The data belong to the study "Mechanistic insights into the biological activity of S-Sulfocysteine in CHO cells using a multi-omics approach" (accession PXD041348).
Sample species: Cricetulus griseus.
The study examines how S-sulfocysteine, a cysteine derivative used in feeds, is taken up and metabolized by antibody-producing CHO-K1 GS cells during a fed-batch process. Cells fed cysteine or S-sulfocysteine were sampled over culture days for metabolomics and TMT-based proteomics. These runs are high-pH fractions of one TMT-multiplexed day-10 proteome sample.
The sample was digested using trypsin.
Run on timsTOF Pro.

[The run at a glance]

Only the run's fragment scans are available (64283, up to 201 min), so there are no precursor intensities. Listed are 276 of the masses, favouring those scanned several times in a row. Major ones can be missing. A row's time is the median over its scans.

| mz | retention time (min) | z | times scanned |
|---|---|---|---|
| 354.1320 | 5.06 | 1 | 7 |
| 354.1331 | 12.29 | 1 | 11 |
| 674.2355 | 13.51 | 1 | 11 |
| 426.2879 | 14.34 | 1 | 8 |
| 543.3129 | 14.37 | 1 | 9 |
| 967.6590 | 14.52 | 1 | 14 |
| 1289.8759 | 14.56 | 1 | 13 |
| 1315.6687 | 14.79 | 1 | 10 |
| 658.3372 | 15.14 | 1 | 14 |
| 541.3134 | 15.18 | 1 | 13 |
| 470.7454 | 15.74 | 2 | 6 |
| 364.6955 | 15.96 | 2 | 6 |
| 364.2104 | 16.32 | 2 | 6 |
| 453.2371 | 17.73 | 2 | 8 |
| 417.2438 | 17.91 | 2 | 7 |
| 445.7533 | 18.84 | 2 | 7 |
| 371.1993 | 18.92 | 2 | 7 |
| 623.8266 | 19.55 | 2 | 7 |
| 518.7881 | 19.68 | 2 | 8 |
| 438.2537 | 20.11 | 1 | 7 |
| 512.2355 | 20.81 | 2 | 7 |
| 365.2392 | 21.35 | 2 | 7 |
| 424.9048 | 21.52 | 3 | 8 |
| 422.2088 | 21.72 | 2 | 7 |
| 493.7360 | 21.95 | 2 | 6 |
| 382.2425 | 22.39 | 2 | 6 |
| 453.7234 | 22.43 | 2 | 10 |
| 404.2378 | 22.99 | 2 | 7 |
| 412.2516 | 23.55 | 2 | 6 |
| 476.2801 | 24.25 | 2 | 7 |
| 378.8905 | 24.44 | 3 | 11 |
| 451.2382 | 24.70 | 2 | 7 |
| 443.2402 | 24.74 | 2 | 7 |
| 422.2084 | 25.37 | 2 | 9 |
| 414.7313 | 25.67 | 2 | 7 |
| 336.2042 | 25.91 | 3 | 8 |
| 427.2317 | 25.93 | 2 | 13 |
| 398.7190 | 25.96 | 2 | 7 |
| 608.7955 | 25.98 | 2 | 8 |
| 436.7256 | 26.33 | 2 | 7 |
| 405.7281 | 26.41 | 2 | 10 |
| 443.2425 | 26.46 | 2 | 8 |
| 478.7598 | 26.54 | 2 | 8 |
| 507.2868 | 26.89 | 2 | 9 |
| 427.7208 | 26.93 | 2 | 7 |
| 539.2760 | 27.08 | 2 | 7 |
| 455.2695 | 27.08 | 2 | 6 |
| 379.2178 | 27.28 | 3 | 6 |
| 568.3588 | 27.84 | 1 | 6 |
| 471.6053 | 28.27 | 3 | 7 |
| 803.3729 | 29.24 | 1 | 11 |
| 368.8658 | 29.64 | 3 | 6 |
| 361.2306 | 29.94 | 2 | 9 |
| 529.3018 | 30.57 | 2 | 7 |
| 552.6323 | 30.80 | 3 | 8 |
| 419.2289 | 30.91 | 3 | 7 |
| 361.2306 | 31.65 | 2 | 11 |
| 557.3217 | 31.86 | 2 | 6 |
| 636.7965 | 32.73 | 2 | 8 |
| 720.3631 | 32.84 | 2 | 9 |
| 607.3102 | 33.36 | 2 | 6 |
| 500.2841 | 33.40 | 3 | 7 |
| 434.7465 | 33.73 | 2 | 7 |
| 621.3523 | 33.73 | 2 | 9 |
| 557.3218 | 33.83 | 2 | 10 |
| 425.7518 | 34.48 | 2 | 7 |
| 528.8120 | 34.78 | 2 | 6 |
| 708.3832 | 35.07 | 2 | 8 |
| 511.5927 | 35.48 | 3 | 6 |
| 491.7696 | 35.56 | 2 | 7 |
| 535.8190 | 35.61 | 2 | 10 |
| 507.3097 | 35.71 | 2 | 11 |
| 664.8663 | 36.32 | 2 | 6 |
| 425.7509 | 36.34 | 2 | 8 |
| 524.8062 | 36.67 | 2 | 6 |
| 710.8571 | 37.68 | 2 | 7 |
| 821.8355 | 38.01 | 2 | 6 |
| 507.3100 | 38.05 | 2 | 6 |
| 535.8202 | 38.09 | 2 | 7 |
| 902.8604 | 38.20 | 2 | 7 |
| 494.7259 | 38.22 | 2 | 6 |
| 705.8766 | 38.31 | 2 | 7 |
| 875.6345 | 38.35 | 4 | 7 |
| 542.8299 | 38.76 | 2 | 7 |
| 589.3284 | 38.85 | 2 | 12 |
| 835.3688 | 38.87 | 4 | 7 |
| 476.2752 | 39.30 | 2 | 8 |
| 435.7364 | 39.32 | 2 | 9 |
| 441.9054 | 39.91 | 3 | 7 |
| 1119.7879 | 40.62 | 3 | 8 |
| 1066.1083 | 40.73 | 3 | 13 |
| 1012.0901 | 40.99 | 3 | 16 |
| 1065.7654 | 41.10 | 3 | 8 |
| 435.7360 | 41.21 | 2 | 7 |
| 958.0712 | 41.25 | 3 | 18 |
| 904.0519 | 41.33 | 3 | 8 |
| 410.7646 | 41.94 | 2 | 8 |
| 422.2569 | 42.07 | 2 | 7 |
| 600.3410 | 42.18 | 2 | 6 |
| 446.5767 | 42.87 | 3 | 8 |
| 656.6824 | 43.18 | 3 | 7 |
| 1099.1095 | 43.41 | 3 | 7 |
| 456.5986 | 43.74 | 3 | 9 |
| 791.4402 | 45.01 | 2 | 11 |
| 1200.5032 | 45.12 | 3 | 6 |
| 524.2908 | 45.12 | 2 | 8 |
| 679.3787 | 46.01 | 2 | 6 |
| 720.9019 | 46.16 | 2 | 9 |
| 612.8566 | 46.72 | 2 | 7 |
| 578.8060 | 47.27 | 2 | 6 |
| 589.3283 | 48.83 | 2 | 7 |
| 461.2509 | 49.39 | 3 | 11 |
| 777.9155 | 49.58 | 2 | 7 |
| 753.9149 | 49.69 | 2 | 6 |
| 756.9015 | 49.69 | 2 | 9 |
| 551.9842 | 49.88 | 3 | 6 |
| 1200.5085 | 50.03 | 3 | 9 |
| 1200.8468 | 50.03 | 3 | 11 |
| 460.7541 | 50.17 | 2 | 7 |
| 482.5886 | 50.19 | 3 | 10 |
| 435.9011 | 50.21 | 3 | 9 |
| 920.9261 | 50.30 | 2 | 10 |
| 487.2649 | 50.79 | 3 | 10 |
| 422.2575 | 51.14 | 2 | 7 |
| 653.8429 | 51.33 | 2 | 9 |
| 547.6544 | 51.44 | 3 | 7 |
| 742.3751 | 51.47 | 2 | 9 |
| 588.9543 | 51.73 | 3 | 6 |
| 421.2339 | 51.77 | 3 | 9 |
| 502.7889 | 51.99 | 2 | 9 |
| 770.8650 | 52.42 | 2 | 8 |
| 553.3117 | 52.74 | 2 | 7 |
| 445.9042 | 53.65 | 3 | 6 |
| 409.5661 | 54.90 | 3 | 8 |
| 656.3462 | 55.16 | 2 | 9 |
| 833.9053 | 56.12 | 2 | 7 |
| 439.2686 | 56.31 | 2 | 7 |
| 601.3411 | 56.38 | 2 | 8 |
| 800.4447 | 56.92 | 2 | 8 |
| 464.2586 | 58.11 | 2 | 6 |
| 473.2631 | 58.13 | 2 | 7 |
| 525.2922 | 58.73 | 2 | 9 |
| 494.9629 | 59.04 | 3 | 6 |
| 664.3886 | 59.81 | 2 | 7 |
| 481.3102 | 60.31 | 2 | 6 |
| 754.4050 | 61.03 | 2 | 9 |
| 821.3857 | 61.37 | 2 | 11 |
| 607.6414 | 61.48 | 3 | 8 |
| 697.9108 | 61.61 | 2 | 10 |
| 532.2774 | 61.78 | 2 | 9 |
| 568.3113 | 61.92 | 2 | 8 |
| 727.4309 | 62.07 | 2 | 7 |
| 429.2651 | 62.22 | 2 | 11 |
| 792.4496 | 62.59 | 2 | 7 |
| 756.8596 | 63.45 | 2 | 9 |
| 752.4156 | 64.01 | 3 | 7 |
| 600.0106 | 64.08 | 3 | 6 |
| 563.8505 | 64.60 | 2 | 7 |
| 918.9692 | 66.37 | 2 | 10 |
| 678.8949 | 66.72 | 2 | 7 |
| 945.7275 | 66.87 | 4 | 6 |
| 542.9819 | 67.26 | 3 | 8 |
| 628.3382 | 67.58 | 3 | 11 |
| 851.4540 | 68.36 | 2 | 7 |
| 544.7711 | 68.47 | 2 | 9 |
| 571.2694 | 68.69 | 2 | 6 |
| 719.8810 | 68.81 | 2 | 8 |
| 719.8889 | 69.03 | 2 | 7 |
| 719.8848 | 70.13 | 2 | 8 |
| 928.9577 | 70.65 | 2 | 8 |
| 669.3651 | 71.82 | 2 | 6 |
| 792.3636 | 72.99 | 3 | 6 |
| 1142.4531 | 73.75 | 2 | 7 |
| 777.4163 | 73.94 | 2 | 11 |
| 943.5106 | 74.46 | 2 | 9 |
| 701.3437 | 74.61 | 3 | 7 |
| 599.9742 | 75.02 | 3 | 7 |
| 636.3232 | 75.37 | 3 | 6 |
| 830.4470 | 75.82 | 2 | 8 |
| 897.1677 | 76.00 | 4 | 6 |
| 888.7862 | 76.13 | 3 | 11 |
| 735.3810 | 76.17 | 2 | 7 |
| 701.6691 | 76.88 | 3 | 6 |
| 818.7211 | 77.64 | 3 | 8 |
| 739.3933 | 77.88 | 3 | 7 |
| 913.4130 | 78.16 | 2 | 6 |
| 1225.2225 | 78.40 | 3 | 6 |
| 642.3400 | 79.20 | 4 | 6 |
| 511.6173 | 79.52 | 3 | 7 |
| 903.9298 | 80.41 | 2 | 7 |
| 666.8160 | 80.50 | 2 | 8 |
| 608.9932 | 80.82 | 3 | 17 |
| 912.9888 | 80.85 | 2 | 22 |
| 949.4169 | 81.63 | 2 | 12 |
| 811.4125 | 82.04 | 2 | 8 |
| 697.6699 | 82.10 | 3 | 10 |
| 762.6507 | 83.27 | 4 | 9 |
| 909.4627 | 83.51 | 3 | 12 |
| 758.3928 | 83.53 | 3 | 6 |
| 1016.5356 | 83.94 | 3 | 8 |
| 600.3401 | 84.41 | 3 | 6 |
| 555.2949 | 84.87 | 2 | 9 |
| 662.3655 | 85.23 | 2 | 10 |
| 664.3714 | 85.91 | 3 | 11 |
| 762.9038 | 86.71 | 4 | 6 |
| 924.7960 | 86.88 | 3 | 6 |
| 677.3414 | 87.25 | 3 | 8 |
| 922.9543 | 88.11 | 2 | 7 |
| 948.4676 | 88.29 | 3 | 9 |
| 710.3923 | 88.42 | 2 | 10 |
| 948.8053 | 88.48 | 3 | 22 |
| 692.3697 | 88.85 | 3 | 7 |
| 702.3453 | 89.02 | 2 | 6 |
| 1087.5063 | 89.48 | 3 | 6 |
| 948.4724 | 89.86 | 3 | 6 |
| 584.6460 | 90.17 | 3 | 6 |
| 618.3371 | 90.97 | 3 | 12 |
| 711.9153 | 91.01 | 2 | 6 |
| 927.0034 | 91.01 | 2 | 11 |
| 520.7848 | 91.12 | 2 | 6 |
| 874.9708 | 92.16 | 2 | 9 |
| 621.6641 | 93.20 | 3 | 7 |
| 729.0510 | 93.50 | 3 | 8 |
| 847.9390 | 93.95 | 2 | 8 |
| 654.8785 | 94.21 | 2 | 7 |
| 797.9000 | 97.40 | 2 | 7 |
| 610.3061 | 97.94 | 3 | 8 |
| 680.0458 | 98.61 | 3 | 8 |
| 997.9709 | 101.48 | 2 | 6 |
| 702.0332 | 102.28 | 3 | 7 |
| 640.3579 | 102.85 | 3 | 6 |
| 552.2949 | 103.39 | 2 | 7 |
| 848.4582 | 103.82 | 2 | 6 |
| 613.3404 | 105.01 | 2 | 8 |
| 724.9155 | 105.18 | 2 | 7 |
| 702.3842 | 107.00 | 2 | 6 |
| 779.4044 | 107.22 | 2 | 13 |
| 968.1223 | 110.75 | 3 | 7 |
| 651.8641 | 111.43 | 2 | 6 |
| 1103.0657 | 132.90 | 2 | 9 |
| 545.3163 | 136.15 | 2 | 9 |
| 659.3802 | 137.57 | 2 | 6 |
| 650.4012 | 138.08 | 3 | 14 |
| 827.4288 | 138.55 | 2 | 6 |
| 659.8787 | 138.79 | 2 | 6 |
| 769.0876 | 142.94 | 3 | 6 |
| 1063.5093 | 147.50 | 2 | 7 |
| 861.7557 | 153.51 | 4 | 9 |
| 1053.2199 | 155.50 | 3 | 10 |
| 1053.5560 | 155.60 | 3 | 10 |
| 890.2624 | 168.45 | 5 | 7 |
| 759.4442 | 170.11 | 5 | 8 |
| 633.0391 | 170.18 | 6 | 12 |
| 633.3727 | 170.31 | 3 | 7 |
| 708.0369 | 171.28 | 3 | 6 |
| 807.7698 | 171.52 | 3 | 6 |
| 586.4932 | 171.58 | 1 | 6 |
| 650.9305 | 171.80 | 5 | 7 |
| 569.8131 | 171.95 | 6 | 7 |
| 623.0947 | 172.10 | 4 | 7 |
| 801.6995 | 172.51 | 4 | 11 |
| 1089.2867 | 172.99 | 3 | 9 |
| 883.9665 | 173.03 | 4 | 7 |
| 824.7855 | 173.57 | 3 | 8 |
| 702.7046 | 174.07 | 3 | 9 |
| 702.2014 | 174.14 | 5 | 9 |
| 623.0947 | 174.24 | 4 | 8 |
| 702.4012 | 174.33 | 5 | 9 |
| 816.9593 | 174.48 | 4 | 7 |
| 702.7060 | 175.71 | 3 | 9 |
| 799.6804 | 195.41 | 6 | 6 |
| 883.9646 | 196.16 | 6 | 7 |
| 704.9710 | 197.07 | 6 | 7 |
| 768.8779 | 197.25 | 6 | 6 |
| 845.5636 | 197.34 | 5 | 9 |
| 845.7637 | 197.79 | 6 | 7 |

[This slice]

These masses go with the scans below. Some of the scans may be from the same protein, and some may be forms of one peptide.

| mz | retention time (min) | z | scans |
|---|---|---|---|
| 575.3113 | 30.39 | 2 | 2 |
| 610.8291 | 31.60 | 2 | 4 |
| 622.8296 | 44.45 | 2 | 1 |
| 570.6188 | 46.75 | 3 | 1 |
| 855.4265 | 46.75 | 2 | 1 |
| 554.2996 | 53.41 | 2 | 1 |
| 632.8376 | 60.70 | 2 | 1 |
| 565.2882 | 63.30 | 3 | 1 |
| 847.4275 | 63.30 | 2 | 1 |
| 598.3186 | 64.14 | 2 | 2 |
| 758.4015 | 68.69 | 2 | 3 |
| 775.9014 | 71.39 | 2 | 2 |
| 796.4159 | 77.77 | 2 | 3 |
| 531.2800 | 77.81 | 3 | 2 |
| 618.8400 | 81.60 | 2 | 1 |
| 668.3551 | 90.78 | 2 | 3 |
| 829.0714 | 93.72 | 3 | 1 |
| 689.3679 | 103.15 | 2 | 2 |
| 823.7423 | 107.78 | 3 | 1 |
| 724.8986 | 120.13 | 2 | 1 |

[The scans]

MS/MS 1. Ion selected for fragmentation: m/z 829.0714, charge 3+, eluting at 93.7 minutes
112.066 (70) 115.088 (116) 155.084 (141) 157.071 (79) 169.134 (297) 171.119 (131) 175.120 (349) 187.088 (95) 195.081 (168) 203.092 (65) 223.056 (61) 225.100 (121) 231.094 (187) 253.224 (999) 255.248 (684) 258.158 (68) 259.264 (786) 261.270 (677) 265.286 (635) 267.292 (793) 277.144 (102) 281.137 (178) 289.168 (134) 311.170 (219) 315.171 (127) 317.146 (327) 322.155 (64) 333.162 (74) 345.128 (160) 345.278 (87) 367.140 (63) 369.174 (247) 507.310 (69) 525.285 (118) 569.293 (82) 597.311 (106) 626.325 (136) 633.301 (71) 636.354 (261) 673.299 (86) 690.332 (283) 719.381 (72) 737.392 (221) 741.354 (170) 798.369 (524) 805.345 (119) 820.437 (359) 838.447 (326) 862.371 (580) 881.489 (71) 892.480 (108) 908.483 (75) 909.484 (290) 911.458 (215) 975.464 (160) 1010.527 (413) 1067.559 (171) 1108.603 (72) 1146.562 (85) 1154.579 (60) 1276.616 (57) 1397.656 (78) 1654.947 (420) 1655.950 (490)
Ions assigned: y(1) +R = 175.120; y(2) +M[Oxidation] = 322.155; y(5) +PVD = 633.301; y(6) +G = 690.332; y(7) +D = 805.345; y(8) +G = 862.371; y(9) +L = 975.464; b(2) +[TMTpro]-TT = 507.310; b(3) +E = 636.354; b(4) +T = 737.392; b(5) +T = 838.447; b(6) +A = 909.484; b(7) +T = 1010.527; b(8) +G = 1067.559; b(9) +S = 1154.579; b(12) +GEG = 1397.656; y(2)-CH4SO = 258.158; y(6)-CH4SO = 626.325; y(6)-NH3 = 673.299; y(7)-CH4SO = 741.354; y(8)-CH4SO = 798.369; y(9)-CH4SO = 911.458; b(4)-H2O = 719.381; b(5)-H2O = 820.437; a(6) = 881.489; int(ATGS) = 317.146; int(DGPV) = 369.174
Proposed peptide: [TMTpro]-TTETTATGSGEGLLGDGPVDM[Oxidation]R (confidence 0.99)
From: MAU2 chromatid cohesion factor homolog (H671_1g1165, A0A061IQY6)

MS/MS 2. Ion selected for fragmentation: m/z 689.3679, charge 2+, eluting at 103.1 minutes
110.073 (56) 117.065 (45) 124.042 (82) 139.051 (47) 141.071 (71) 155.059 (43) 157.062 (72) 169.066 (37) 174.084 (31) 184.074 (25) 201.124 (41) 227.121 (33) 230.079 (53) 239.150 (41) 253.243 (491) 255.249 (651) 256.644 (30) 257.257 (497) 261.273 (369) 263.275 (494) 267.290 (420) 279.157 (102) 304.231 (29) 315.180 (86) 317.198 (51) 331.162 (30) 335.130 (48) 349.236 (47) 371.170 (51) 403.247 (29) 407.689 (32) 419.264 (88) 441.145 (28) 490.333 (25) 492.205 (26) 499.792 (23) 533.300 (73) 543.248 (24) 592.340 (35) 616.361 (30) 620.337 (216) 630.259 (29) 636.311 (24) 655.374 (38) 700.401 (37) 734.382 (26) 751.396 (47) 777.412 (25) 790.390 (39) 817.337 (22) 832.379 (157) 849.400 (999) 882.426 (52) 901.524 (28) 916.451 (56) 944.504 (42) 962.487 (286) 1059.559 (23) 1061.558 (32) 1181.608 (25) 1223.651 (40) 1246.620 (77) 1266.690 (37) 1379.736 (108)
Ions assigned: b(1) +[TMTpro]-N = 419.264; b(2) +N = 533.300; b(3) +S = 620.337; b(4) +N = 734.382; b(5) +D = 849.400; b(6) +I = 962.487; b(7) +V = 1061.558; b(9) +NA = 1246.620; b(5)-NH3 = 832.379; a(3) = 592.340
Proposed peptide: [TMTpro]-NNSNDIVNAI (confidence 0.99)
From: Nascent polypeptide-associated complex subunit alpha (LOC100762735, A0A8C2QLF0)

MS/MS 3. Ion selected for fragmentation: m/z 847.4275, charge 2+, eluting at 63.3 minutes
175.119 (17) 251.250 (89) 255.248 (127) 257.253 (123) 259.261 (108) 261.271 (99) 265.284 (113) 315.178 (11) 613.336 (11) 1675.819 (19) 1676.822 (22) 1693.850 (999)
Ions assigned: y(1) +R = 175.119; prec = 1693.850
Proposed peptide: [TMTpro]-ALQQEQEMEQR (confidence 0.60)
From: MAU2 chromatid cohesion factor homolog (H671_1g1165, A0A061IQY6), if the peptide is right

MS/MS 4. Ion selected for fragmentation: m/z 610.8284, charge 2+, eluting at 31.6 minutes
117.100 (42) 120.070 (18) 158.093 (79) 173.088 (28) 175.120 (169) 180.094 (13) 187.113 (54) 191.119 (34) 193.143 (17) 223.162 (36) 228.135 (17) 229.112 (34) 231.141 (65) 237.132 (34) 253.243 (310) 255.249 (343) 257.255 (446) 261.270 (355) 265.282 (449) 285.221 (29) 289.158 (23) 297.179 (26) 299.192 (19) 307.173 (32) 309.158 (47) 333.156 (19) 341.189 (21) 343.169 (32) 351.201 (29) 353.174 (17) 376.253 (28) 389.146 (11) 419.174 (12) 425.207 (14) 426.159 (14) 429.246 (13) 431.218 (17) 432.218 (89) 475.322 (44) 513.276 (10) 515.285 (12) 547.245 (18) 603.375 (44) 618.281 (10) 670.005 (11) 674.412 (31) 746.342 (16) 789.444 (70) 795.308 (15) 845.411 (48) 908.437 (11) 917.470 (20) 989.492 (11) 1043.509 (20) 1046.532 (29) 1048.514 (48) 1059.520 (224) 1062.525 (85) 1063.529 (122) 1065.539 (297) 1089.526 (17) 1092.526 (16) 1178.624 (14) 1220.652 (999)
Ions assigned: y(1) +R = 175.120; y(3) +QE = 432.218; y(4) +D = 547.245; y(5) +A = 618.281; y(6) +Q = 746.342; y(7) +V = 845.411; b(1) +[TMTpro]-A = 376.253; b(2) +V = 475.322; b(3) +Q = 603.375; b(4) +A = 674.412; b(5) +D = 789.444; b(7) +QE = 1046.532; y(1)-NH3 = 158.093; prec = 1220.652
Proposed peptide: [TMTpro]-AVQADQER (confidence 0.90)
From: Leucine-rich repeat-containing protein 59 (H671_7g18386, A0A061I360)

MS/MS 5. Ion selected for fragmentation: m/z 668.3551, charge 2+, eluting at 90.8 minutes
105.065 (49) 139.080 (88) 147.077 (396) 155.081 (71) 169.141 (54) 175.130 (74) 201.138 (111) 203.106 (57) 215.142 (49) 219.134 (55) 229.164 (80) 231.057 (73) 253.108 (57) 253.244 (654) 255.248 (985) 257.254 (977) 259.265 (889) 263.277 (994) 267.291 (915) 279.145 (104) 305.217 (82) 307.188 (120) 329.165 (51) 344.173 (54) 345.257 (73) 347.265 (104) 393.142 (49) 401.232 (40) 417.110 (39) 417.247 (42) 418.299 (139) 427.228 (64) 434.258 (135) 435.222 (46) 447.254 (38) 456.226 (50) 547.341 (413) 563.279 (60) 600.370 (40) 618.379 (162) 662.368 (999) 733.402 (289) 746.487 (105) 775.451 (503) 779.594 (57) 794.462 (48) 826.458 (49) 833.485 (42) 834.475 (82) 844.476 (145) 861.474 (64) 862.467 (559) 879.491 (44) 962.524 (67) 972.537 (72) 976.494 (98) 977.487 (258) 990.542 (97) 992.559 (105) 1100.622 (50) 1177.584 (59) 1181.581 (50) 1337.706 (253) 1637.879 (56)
Ions assigned: y(1) +Q = 147.077; b(1) +[TMTpro]-I = 418.299; b(2) +E = 547.341; b(3) +D = 662.368; b(4) +L = 775.451; b(6) +SQ = 990.542; b(5)-H2O = 844.476; b(6)-H2O = 972.537; tag ion = 305.217
Proposed peptide: [TMTpro]-IEDLSQQAQ (confidence 0.99)
From: Nascent polypeptide-associated complex subunit alpha (LOC100762735, A0A8C2QLF0)

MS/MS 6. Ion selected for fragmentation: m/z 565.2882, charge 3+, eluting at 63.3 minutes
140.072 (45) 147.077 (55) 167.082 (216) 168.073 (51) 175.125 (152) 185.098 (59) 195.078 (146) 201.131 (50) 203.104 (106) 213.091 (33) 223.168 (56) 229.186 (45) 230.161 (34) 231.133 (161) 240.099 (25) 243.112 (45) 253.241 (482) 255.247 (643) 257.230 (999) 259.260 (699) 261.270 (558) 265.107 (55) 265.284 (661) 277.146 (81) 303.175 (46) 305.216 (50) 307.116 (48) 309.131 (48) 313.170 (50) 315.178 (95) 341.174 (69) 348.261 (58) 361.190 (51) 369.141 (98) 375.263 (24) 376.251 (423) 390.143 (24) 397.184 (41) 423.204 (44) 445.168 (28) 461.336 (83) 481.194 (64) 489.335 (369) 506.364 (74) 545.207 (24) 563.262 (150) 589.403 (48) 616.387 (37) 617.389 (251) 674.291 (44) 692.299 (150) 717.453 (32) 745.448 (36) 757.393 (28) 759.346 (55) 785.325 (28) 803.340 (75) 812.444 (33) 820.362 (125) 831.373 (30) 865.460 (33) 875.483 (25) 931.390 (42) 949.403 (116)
Ions assigned: y(2) +QR = 303.175; y(4) +ME = 563.262; y(5) +E = 692.299; y(6) +Q = 820.362; y(7) +E = 949.403; b(1) +[TMTpro]-A = 376.251; b(2) +L = 489.335; b(3) +Q = 617.389; b(4) +Q = 745.448; y(5)-H2O = 674.291; y(6)-NH3 = 803.340; y(7)-H2O = 931.390; a(1) = 348.261; a(2) = 461.336; a(3) = 589.403; a(4) = 717.453; tag ion = 305.216
Proposed peptide: [TMTpro]-ALQQEQEMEQR (confidence 0.99)
From: MAU2 chromatid cohesion factor homolog (H671_1g1165, A0A061IQY6)

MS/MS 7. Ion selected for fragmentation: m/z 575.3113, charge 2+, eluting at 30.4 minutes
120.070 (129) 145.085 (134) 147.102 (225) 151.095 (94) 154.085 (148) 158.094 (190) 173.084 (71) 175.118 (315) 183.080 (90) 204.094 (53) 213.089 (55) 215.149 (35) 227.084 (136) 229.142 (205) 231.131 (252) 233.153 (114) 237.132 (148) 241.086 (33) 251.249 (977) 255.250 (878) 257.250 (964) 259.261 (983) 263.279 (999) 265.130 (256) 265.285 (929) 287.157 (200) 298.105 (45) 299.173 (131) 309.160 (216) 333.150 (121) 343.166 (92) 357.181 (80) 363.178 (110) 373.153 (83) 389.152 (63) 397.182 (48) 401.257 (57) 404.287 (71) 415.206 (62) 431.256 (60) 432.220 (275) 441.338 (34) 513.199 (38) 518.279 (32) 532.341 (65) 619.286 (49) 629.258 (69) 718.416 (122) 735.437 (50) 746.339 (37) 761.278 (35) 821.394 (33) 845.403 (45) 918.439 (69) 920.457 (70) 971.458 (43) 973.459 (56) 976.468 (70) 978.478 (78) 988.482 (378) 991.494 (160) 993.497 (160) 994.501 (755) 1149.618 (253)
Ions assigned: no ion series assigned
Proposed peptide: no confident match

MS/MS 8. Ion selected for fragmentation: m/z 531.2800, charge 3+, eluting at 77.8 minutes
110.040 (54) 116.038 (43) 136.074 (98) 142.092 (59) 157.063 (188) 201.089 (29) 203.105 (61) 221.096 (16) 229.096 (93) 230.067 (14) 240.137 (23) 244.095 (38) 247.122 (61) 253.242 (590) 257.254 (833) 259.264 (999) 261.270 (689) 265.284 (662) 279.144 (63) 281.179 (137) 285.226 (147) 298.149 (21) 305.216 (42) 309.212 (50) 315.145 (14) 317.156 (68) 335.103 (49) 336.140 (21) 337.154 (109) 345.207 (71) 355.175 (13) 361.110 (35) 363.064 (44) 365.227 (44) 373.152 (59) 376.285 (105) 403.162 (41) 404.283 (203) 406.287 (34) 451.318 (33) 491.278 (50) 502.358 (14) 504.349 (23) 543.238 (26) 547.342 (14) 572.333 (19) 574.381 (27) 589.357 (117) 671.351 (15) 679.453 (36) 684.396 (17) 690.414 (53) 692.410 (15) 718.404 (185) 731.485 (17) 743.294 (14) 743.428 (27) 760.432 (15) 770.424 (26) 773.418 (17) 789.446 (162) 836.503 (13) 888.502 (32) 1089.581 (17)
Ions assigned: b(1) +[TMTpro]-V = 404.283; b(3) +QG = 589.357; b(4) +E = 718.404; b(5) +A = 789.446; b(6) +V = 888.502; b(8) +SN = 1089.581; y(2)-H2O = 244.095; b(3)-NH3 = 572.333; a(1) = 376.285; a(2) = 504.349; tag ion = 305.216
Proposed peptide: [TMTpro]-VQGEAVSNIQEN (confidence 0.60)
From: Nascent polypeptide-associated complex subunit alpha (LOC100762735, A0A8C2QLF0), if the peptide is right

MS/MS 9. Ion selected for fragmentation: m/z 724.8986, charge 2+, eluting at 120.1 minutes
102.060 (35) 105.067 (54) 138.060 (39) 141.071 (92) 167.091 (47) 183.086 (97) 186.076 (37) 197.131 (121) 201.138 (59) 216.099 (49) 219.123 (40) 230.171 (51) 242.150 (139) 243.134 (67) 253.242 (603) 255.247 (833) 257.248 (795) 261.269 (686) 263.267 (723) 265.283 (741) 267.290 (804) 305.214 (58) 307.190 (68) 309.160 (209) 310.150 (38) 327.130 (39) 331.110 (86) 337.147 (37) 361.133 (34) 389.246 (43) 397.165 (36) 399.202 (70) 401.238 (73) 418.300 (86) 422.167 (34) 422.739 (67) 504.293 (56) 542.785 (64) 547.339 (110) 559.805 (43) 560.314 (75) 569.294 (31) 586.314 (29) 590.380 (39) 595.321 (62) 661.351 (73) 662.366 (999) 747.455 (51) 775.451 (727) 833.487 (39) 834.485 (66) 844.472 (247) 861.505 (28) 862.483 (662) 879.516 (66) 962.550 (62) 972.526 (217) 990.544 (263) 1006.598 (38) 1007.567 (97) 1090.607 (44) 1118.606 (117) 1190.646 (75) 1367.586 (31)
Compared with scan 5, this peptide measures about 113.09 Da heavier. Recurring here: scan 5's b(1), b(2), b(3), b(4) and b(6).
Ions assigned: b(1) +[TMTpro]-I = 418.300; b(2) +E = 547.339; b(3) +D = 662.366; b(4) +L = 775.451; b(5) +S = 862.483; b(6) +Q = 990.544; b(7) +Q = 1118.606; y(2)-H2O = 242.150; y(2)-NH3 = 243.134; b(5)-H2O = 844.472; b(6)-H2O = 972.526; a(4) = 747.455; a(5) = 834.485; a(6) = 962.550; a(7) = 1090.607; tag ion = 305.214
Proposed peptide: [TMTpro]-IEDLSQQAQL (confidence 0.99)
From: Nascent polypeptide-associated complex subunit alpha (LOC100762735, A0A8C2QLF0)

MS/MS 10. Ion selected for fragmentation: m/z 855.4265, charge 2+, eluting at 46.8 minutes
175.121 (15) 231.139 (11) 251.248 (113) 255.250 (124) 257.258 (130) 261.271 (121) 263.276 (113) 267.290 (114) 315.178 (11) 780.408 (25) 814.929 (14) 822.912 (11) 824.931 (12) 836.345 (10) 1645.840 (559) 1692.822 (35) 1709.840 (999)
Ions assigned: y(1) +R = 175.121; y(6) = 836.345; prec = 1709.840
Proposed peptide: [TMTpro]-ALQQEQEM[Oxidation]EQR (confidence 0.60)
From: MAU2 chromatid cohesion factor homolog (H671_1g1165, A0A061IQY6), if the peptide is right

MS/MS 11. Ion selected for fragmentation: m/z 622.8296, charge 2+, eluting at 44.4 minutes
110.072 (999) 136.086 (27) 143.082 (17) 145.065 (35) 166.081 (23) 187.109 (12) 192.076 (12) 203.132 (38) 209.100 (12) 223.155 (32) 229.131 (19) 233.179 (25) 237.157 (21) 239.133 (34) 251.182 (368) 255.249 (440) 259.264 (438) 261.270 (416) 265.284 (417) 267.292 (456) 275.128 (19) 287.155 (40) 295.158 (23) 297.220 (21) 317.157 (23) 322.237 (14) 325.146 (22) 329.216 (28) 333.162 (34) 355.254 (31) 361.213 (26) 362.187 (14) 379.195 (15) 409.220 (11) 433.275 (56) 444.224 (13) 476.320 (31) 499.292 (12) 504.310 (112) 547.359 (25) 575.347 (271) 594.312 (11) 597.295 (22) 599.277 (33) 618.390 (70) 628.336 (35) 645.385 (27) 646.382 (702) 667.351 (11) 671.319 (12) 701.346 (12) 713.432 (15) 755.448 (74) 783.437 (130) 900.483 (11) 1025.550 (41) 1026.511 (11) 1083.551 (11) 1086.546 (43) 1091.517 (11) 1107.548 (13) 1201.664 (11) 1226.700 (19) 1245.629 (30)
Ions assigned: y(6) = 599.277; b(1) +[TMTpro]-Q = 433.275; b(2) +A = 504.310; b(3) +A = 575.347; b(4) +A = 646.382; b(5) +H = 783.437; a(2) = 476.320; a(3) = 547.359; a(4) = 618.390; a(5) = 755.448; imm H = 110.072
Proposed peptide: [TMTpro]-QAAAHLEGSG (confidence 0.99)
From: Selenocysteine lyase (Scly, A0A9J7FBW9)

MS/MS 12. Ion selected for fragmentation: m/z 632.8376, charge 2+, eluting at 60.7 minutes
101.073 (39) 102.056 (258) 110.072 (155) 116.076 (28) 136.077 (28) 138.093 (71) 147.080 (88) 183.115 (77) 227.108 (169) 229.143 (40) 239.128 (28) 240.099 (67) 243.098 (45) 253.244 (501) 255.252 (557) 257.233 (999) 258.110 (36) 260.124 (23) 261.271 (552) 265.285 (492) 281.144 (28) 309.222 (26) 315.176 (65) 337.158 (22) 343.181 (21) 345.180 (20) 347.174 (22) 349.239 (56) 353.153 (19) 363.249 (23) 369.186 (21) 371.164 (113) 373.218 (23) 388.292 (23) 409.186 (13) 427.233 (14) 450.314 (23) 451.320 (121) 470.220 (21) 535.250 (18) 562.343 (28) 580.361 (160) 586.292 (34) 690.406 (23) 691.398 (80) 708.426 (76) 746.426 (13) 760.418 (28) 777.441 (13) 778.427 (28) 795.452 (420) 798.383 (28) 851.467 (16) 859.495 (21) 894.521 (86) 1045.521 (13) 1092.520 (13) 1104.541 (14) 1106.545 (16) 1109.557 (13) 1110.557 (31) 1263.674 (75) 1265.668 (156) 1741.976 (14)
Ions assigned: y(1) +K[TMTpro] = 451.320; y(2) +E = 580.361; y(3) +Q = 708.426; y(4) +S = 795.452; y(5) +V = 894.521; b(2) +[Acetyl]-AE = 243.098; b(4) +QV = 470.220; y(3)-H2O = 690.406; y(3)-NH3 = 691.398; y(4)-H2O = 777.441; y(4)-NH3 = 778.427; imm E = 102.056
Proposed peptide: [Acetyl]-AEQVSQEK[TMTpro] (confidence 0.99)
From: E3 ubiquitin-protein ligase RNF113A (LOC100751742, G3HNI2)

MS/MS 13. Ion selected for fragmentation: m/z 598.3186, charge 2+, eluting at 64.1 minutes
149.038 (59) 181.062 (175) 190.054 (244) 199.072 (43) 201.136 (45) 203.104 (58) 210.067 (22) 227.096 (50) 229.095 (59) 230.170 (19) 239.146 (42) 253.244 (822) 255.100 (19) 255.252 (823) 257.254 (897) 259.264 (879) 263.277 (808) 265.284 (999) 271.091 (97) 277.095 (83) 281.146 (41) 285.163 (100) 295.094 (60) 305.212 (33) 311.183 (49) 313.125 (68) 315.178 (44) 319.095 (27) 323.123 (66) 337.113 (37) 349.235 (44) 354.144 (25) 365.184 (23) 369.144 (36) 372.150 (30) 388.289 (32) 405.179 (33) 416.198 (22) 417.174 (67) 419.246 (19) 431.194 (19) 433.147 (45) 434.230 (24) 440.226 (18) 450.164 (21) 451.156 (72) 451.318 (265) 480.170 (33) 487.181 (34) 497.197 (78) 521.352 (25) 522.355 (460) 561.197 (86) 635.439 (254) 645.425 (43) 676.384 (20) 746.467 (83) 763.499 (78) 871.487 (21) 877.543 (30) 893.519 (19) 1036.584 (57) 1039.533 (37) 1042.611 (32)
Ions assigned: y(1) +K[TMTpro] = 451.318; y(2) +A = 522.355; y(3) +L = 635.439; y(4) +Q = 763.499; y(5) +N = 877.543; b(1) +[Acetyl]-M[Oxidation] = 190.054; b(2) +E = 319.095; b(4) +NQ = 561.197; y(4)-NH3 = 746.467; b(4)-CH4SO = 497.197; tag ion = 305.212
Proposed peptide: [Acetyl]-M[Oxidation]ENQLAK[TMTpro] (confidence 0.99)
From: Leucine-rich repeat-containing protein 59 (H671_7g18386, A0A061I360)

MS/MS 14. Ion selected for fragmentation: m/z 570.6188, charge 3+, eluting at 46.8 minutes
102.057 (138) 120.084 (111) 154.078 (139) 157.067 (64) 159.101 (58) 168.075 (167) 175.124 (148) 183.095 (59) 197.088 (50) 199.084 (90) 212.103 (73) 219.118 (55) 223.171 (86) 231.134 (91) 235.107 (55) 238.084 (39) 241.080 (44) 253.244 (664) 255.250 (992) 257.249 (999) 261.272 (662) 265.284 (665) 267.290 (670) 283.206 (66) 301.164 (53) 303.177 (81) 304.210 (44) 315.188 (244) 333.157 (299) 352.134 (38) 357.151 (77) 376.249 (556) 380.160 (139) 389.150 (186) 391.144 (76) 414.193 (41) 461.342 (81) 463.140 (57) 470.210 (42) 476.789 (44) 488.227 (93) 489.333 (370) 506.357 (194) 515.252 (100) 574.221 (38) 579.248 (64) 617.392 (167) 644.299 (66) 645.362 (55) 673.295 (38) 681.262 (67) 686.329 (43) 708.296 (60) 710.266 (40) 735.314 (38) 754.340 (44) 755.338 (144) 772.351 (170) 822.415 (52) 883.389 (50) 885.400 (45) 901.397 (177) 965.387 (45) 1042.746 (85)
Relative to scan 6, the neutral mass is about 15.99 Da heavier. The peaks in common include that scan's b(1), b(2), b(3) and y(2). Shifted by that mass: scan 6's y(4) to 579.248, y(5) to 708.296, y(7) to 965.387.
Ions assigned: y(2) +QR = 303.177; y(4) +M[Oxidation]E = 579.248; y(5) +E = 708.296; y(7) +EQ = 965.387; b(1) +[TMTpro]-A = 376.249; b(2) +L = 489.333; b(3) +Q = 617.392; y(4)-CH4SO = 515.252; y(5)-CH4SO = 644.299; y(6)-CH4SO = 772.351; y(7)-CH4SO = 901.397; a(2) = 461.342
Proposed peptide: [TMTpro]-ALQQEQEM[Oxidation]EQR (confidence 0.90)
From: MAU2 chromatid cohesion factor homolog (H671_1g1165, A0A061IQY6)

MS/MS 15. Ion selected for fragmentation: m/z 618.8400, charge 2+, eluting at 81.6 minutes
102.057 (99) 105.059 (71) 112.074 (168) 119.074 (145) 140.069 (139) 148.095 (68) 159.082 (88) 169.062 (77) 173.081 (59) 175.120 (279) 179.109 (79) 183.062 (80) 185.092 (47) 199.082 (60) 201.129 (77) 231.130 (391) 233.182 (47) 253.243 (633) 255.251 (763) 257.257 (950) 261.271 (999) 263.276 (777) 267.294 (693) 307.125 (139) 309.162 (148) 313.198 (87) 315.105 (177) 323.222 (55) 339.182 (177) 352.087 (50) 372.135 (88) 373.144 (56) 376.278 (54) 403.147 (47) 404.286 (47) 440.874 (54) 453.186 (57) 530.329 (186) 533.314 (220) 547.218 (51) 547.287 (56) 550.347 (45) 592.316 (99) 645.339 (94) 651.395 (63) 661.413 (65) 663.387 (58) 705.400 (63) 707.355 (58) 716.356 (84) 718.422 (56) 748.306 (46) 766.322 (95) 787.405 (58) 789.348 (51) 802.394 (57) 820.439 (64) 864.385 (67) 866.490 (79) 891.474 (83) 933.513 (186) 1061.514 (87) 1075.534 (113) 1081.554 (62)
Ions assigned: y(1) +R = 175.120; y(4) +LLE = 530.329; b(3) +[TMTpro]-SAE = 592.316; b(4) +D = 707.355; b(5) +L = 820.439; b(6) +L = 933.513
Proposed peptide: [TMTpro]-SAEDLLER (confidence 0.65)
From: Shroom family member 3 (Shroom3, A0A8C2LYX9), if the peptide is right

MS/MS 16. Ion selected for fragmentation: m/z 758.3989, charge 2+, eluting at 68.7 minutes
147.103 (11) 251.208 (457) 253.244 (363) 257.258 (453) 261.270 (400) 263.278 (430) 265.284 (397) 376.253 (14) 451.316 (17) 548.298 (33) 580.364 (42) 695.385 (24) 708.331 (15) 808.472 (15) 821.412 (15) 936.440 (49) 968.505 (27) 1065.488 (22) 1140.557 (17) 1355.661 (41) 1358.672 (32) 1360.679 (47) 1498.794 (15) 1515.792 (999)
Ions assigned: y(1) +K[TMTpro] = 451.316; y(2) +E = 580.364; y(3) +D = 695.385; y(4) +L = 808.472; y(5) +C[Carbamidomethyl] = 968.505; y(7) +GD = 1140.557; b(1) +[TMTpro]-A = 376.253; b(3) +GD = 548.298; b(4) +C[Carbamidomethyl] = 708.331; b(5) +L = 821.412; b(6) +D = 936.440; b(7) +E = 1065.488; prec = 1515.792
Proposed peptide: [TMTpro]-AGDC[Carbamidomethyl]LDEK[TMTpro] (confidence 0.90)
From: Leucine-rich repeat-containing protein 59 (H671_7g18386, A0A061I360)

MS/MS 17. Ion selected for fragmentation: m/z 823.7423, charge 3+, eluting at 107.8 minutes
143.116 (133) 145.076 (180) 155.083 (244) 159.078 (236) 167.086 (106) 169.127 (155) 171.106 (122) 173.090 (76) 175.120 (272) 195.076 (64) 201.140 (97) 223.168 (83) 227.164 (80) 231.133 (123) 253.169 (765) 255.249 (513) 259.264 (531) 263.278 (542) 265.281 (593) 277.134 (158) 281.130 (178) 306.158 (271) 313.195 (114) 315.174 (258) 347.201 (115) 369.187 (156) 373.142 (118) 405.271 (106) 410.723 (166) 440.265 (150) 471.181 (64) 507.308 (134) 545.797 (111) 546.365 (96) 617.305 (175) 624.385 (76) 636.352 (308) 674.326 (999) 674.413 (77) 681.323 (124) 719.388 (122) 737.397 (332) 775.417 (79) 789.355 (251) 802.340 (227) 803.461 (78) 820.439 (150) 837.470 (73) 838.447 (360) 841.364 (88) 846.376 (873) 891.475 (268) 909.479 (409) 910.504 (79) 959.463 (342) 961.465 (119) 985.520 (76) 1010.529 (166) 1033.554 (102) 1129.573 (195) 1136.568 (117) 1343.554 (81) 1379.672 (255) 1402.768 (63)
Relative to scan 1, the neutral mass is about 15.99 Da lighter. Recurring here: scan 1's b(2), b(3), b(4), b(5), b(6), b(7) and y(1). Moved by the same mass: scan 1's y(5) to 617.305, y(7) to 789.355, y(8) to 846.376, y(9) to 959.463.
Ions assigned: y(1) +R = 175.120; y(2) +M = 306.158; y(5) +PVD = 617.305; y(6) +G = 674.326; y(7) +D = 789.355; y(8) +G = 846.376; y(9) +L = 959.463; y(11) +GL = 1129.573; b(2) +[TMTpro]-TT = 507.308; b(3) +E = 636.352; b(4) +T = 737.397; b(5) +T = 838.447; b(6) +A = 909.479; b(7) +T = 1010.529; b(4)-H2O = 719.388; b(5)-H2O = 820.439; b(6)-H2O = 891.475; b(9)-H2O = 1136.568; b(12)-H2O = 1379.672; int(GP) = 155.083; int(TA) = 173.090
Proposed peptide: [TMTpro]-TTETTATGSGEGLLGDGPVDMR (confidence 0.99)
From: MAU2 chromatid cohesion factor homolog (H671_1g1165, A0A061IQY6)

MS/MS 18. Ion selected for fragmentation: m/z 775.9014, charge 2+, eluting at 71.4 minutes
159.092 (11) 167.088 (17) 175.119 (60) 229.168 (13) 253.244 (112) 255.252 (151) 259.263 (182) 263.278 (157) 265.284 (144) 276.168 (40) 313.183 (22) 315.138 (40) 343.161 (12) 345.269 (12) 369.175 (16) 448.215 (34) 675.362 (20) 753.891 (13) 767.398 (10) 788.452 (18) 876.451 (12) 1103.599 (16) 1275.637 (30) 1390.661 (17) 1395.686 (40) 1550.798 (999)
Ions assigned: y(1) +R = 175.119; y(2) +T = 276.168; y(4) +GD = 448.215; y(8) = 876.451; b(4) = 675.362; b(5) +L = 788.452; b(8) +TVD = 1103.599; b(10) +GD = 1275.637; prec-NH3++ = 767.398; prec = 1550.798
Proposed peptide: [TMTpro]-GPSELTVDGDTR (confidence 0.90)
From: MAU2 chromatid cohesion factor homolog (H671_1g1165, A0A061IQY6)

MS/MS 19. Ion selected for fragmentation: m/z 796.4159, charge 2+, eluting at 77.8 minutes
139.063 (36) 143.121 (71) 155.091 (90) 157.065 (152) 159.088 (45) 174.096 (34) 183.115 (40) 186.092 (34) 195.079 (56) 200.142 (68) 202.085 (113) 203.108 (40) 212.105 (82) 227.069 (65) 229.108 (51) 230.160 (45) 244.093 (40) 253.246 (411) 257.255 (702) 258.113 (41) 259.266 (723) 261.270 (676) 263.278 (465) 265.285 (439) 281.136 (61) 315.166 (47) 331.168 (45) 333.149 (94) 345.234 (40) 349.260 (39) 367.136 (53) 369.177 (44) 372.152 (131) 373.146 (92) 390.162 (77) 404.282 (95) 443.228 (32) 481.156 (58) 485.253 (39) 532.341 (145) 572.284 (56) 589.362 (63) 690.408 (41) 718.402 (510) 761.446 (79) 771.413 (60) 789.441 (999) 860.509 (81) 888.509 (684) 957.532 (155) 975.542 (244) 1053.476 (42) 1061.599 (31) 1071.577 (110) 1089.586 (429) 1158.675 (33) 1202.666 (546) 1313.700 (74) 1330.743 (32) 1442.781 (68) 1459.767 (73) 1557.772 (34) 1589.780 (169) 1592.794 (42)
Ions assigned: y(3) +QEN = 390.162; b(1) +[TMTpro]-V = 404.282; b(2) +Q = 532.341; b(3) +G = 589.362; b(4) +E = 718.402; b(5) +A = 789.441; b(6) +V = 888.509; b(7) +S = 975.542; b(8) +N = 1089.586; b(9) +I = 1202.666; b(11) +QE = 1459.767; y(2)-H2O = 244.093; y(3)-H2O = 372.152; b(7)-H2O = 957.532; b(8)-H2O = 1071.577; b(10)-NH3 = 1313.700; a(4) = 690.408; a(5) = 761.446; a(6) = 860.509; int(SNI) = 315.166
Proposed peptide: [TMTpro]-VQGEAVSNIQEN (confidence 0.99)
From: Nascent polypeptide-associated complex subunit alpha (LOC100762735, A0A8C2QLF0)

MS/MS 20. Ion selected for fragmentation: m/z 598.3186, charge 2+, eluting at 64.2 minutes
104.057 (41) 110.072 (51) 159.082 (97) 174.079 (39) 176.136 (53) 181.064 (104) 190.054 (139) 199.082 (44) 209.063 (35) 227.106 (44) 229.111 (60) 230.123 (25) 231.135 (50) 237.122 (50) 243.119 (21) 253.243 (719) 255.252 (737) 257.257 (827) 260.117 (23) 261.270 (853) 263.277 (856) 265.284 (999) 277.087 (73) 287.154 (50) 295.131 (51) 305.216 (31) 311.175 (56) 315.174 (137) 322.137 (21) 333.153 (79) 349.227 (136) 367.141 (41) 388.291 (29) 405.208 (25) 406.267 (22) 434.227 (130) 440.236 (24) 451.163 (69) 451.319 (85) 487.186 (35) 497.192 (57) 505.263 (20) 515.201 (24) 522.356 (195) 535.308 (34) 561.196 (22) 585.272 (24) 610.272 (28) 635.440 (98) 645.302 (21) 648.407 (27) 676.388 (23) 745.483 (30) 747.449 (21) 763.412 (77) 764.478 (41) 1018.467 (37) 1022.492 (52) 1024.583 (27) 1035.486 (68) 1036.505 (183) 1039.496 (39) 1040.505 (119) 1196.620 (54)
Same precursor as scan 13 and at about the same time. Shared peaks include scan 13's b(1), b(4), y(1), y(2) and y(3).
Ions assigned: y(1) +K[TMTpro] = 451.319; y(2) +A = 522.356; y(3) +L = 635.440; b(1) +[Acetyl]-M[Oxidation] = 190.054; b(4) +ENQ = 561.196; y(4)-H2O = 745.483; tag ion = 305.216
Proposed peptide: [Acetyl]-M[Oxidation]ENQLAK[TMTpro] (confidence 0.90)
From: Leucine-rich repeat-containing protein 59 (H671_7g18386, A0A061I360)

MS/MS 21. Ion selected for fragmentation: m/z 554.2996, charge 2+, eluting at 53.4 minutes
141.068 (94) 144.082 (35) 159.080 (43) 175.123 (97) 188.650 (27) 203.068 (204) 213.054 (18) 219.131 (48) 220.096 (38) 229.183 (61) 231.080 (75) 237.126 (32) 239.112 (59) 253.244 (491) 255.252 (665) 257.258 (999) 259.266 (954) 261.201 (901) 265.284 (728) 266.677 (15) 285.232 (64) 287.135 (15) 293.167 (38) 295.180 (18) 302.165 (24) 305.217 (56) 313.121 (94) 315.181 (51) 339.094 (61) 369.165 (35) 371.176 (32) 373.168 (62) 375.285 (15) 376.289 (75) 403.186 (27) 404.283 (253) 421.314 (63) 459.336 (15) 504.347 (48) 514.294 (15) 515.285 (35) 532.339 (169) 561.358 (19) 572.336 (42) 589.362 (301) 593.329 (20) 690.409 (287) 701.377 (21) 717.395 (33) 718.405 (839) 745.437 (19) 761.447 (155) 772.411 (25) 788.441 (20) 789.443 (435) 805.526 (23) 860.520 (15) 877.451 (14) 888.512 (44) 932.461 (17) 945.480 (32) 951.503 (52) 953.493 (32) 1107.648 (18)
Relative to scan 19, the neutral mass is about 484.23 Da lighter. Shared peaks include scan 19's b(1), b(2), b(3), b(4), b(5) and b(6).
Ions assigned: y(2) +SN = 220.096; b(1) +[TMTpro]-V = 404.283; b(2) +Q = 532.339; b(3) +G = 589.362; b(4) +E = 718.405; b(5) +A = 789.443; b(6) +V = 888.512; y(2)-NH3 = 203.068; y(4)-NH3 = 373.168; b(3)-NH3 = 572.336; b(4)-NH3 = 701.377; b(5)-NH3 = 772.411; a(1) = 376.289; a(2) = 504.347; a(4) = 690.409; a(5) = 761.447; a(6) = 860.520; tag ion = 305.217
Proposed peptide: [TMTpro]-VQGEAVSN (confidence 0.98)
From: Nascent polypeptide-associated complex subunit alpha (LOC100762735, A0A8C2QLF0)

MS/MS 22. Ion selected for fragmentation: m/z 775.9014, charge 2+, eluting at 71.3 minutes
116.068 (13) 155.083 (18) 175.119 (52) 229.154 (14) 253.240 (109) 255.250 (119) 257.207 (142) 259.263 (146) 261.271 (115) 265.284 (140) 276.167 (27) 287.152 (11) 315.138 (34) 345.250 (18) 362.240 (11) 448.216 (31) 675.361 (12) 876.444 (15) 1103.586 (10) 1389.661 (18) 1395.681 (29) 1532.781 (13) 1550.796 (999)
The same precursor as scan 18 and at about the same time. The peaks in common include that scan's b(4), b(8), y(1), y(2), y(4) and y(8).
Ions assigned: y(1) +R = 175.119; y(2) +T = 276.167; y(4) +GD = 448.216; y(8) = 876.444; b(1) +[TMTpro]-G = 362.240; b(4) +PSE = 675.361; b(8) = 1103.586; prec = 1550.796
Proposed peptide: [TMTpro]-GPSELTVDGDTR (confidence 0.90)
From: MAU2 chromatid cohesion factor homolog (H671_1g1165, A0A061IQY6)

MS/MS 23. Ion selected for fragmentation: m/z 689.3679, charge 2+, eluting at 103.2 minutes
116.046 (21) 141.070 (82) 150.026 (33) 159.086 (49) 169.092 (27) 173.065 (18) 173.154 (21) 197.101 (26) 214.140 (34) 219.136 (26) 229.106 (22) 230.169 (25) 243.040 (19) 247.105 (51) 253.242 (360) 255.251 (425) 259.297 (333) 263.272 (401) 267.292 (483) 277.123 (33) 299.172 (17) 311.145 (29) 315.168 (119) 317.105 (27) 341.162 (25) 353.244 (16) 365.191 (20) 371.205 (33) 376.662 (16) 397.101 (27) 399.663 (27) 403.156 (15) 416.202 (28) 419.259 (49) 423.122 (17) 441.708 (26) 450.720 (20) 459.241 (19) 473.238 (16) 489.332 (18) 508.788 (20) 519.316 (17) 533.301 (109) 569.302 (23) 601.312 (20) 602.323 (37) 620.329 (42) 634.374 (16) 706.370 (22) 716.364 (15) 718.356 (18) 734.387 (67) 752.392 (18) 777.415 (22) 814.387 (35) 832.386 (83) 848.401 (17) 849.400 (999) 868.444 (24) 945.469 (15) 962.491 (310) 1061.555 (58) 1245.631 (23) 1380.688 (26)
Same precursor as scan 2 and at about the same time. Recurring here: that scan's b(1), b(2), b(3), b(4), b(5), b(6) and b(7).
Ions assigned: b(1) +[TMTpro]-N = 419.259; b(2) +N = 533.301; b(3) +S = 620.329; b(4) +N = 734.387; b(5) +D = 849.400; b(6) +I = 962.491; b(7) +V = 1061.555; y(3)-H2O = 299.172; b(3)-H2O = 602.323; b(4)-H2O = 716.364; b(5)-NH3 = 832.386; b(6)-NH3 = 945.469
Proposed peptide: [TMTpro]-NNSNDIVNAI (confidence 0.99)
From: Nascent polypeptide-associated complex subunit alpha (LOC100762735, A0A8C2QLF0)

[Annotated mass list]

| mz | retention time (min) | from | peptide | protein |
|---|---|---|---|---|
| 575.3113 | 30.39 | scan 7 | unassigned | - |
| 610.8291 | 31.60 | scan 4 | [TMTpro]-AVQADQER | Leucine-rich repeat-containing protein 59 (A0A061I360) |
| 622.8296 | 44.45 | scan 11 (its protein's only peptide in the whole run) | [TMTpro]-QAAAHLEGSG | Scly (rests on one peptide) |
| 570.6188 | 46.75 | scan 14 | [TMTpro]-ALQQEQEM[Oxidation]EQR | MAU2 chromatid cohesion factor homolog (A0A061IQY6) |
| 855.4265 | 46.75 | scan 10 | [TMTpro]-ALQQEQEM[Oxidation]EQR (uncertain) | MAU2 chromatid cohesion factor homolog (A0A061IQY6), if the peptide is right |
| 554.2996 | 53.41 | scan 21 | [TMTpro]-VQGEAVSN | Nascent polypeptide-associated complex subunit alpha (A0A8C2QLF0) |
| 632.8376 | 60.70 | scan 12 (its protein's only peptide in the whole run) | [Acetyl]-AEQVSQEK[TMTpro] | E3 ubiquitin-protein ligase RNF113A (G3HNI2) (rests on one peptide) |
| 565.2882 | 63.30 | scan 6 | [TMTpro]-ALQQEQEMEQR | MAU2 chromatid cohesion factor homolog (A0A061IQY6) |
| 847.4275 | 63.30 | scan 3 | [TMTpro]-ALQQEQEMEQR (uncertain) | MAU2 chromatid cohesion factor homolog (A0A061IQY6), if the peptide is right |
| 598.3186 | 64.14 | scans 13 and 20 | [Acetyl]-M[Oxidation]ENQLAK[TMTpro] | Leucine-rich repeat-containing protein 59 (A0A061I360) |
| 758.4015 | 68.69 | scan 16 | [TMTpro]-AGDC[Carbamidomethyl]LDEK[TMTpro] | Leucine-rich repeat-containing protein 59 (A0A061I360) |
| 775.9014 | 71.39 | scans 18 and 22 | [TMTpro]-GPSELTVDGDTR | MAU2 chromatid cohesion factor homolog (A0A061IQY6) |
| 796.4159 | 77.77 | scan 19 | [TMTpro]-VQGEAVSNIQEN | Nascent polypeptide-associated complex subunit alpha (A0A8C2QLF0) |
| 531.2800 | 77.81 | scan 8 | [TMTpro]-VQGEAVSNIQEN (uncertain) | Nascent polypeptide-associated complex subunit alpha (A0A8C2QLF0), if the peptide is right |
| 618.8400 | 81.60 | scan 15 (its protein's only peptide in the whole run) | [TMTpro]-SAEDLLER (uncertain) | Shroom3, if the peptide is right (rests on one peptide) |
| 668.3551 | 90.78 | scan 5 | [TMTpro]-IEDLSQQAQ | Nascent polypeptide-associated complex subunit alpha (A0A8C2QLF0) |
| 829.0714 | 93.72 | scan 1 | [TMTpro]-TTETTATGSGEGLLGDGPVDM[Oxidation]R | MAU2 chromatid cohesion factor homolog (A0A061IQY6) |
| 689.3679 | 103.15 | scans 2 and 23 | [TMTpro]-NNSNDIVNAI | Nascent polypeptide-associated complex subunit alpha (A0A8C2QLF0) |
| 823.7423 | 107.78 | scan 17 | [TMTpro]-TTETTATGSGEGLLGDGPVDMR | MAU2 chromatid cohesion factor homolog (A0A061IQY6) |
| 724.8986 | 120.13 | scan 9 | [TMTpro]-IEDLSQQAQL | Nascent polypeptide-associated complex subunit alpha (A0A8C2QLF0) |

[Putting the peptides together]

- Scans 1, 6, 14, 17, 18 and 22: 3 peptides of MAU2 chromatid cohesion factor homolog (H671_1g1165, A0A061IQY6). These scans cover residues 490-501, 517-538 and 919-929 of its 1085 residues. Scans 3 and 10 may belong here too.
- Scans 2, 5, 9, 19, 21 and 23: 5 peptides of Nascent polypeptide-associated complex subunit alpha (LOC100762735, A0A8C2QLF0). These scans cover residues 128-137, 145-156 and 201-210 of its 215 residues. Scan 8 may belong here too.
- Scans 4, 13, 16 and 20: 3 peptides of Leucine-rich repeat-containing protein 59 (H671_7g18386, A0A061I360). These scans cover residues 71-77, 214-221 and 236-243 of its 393 residues.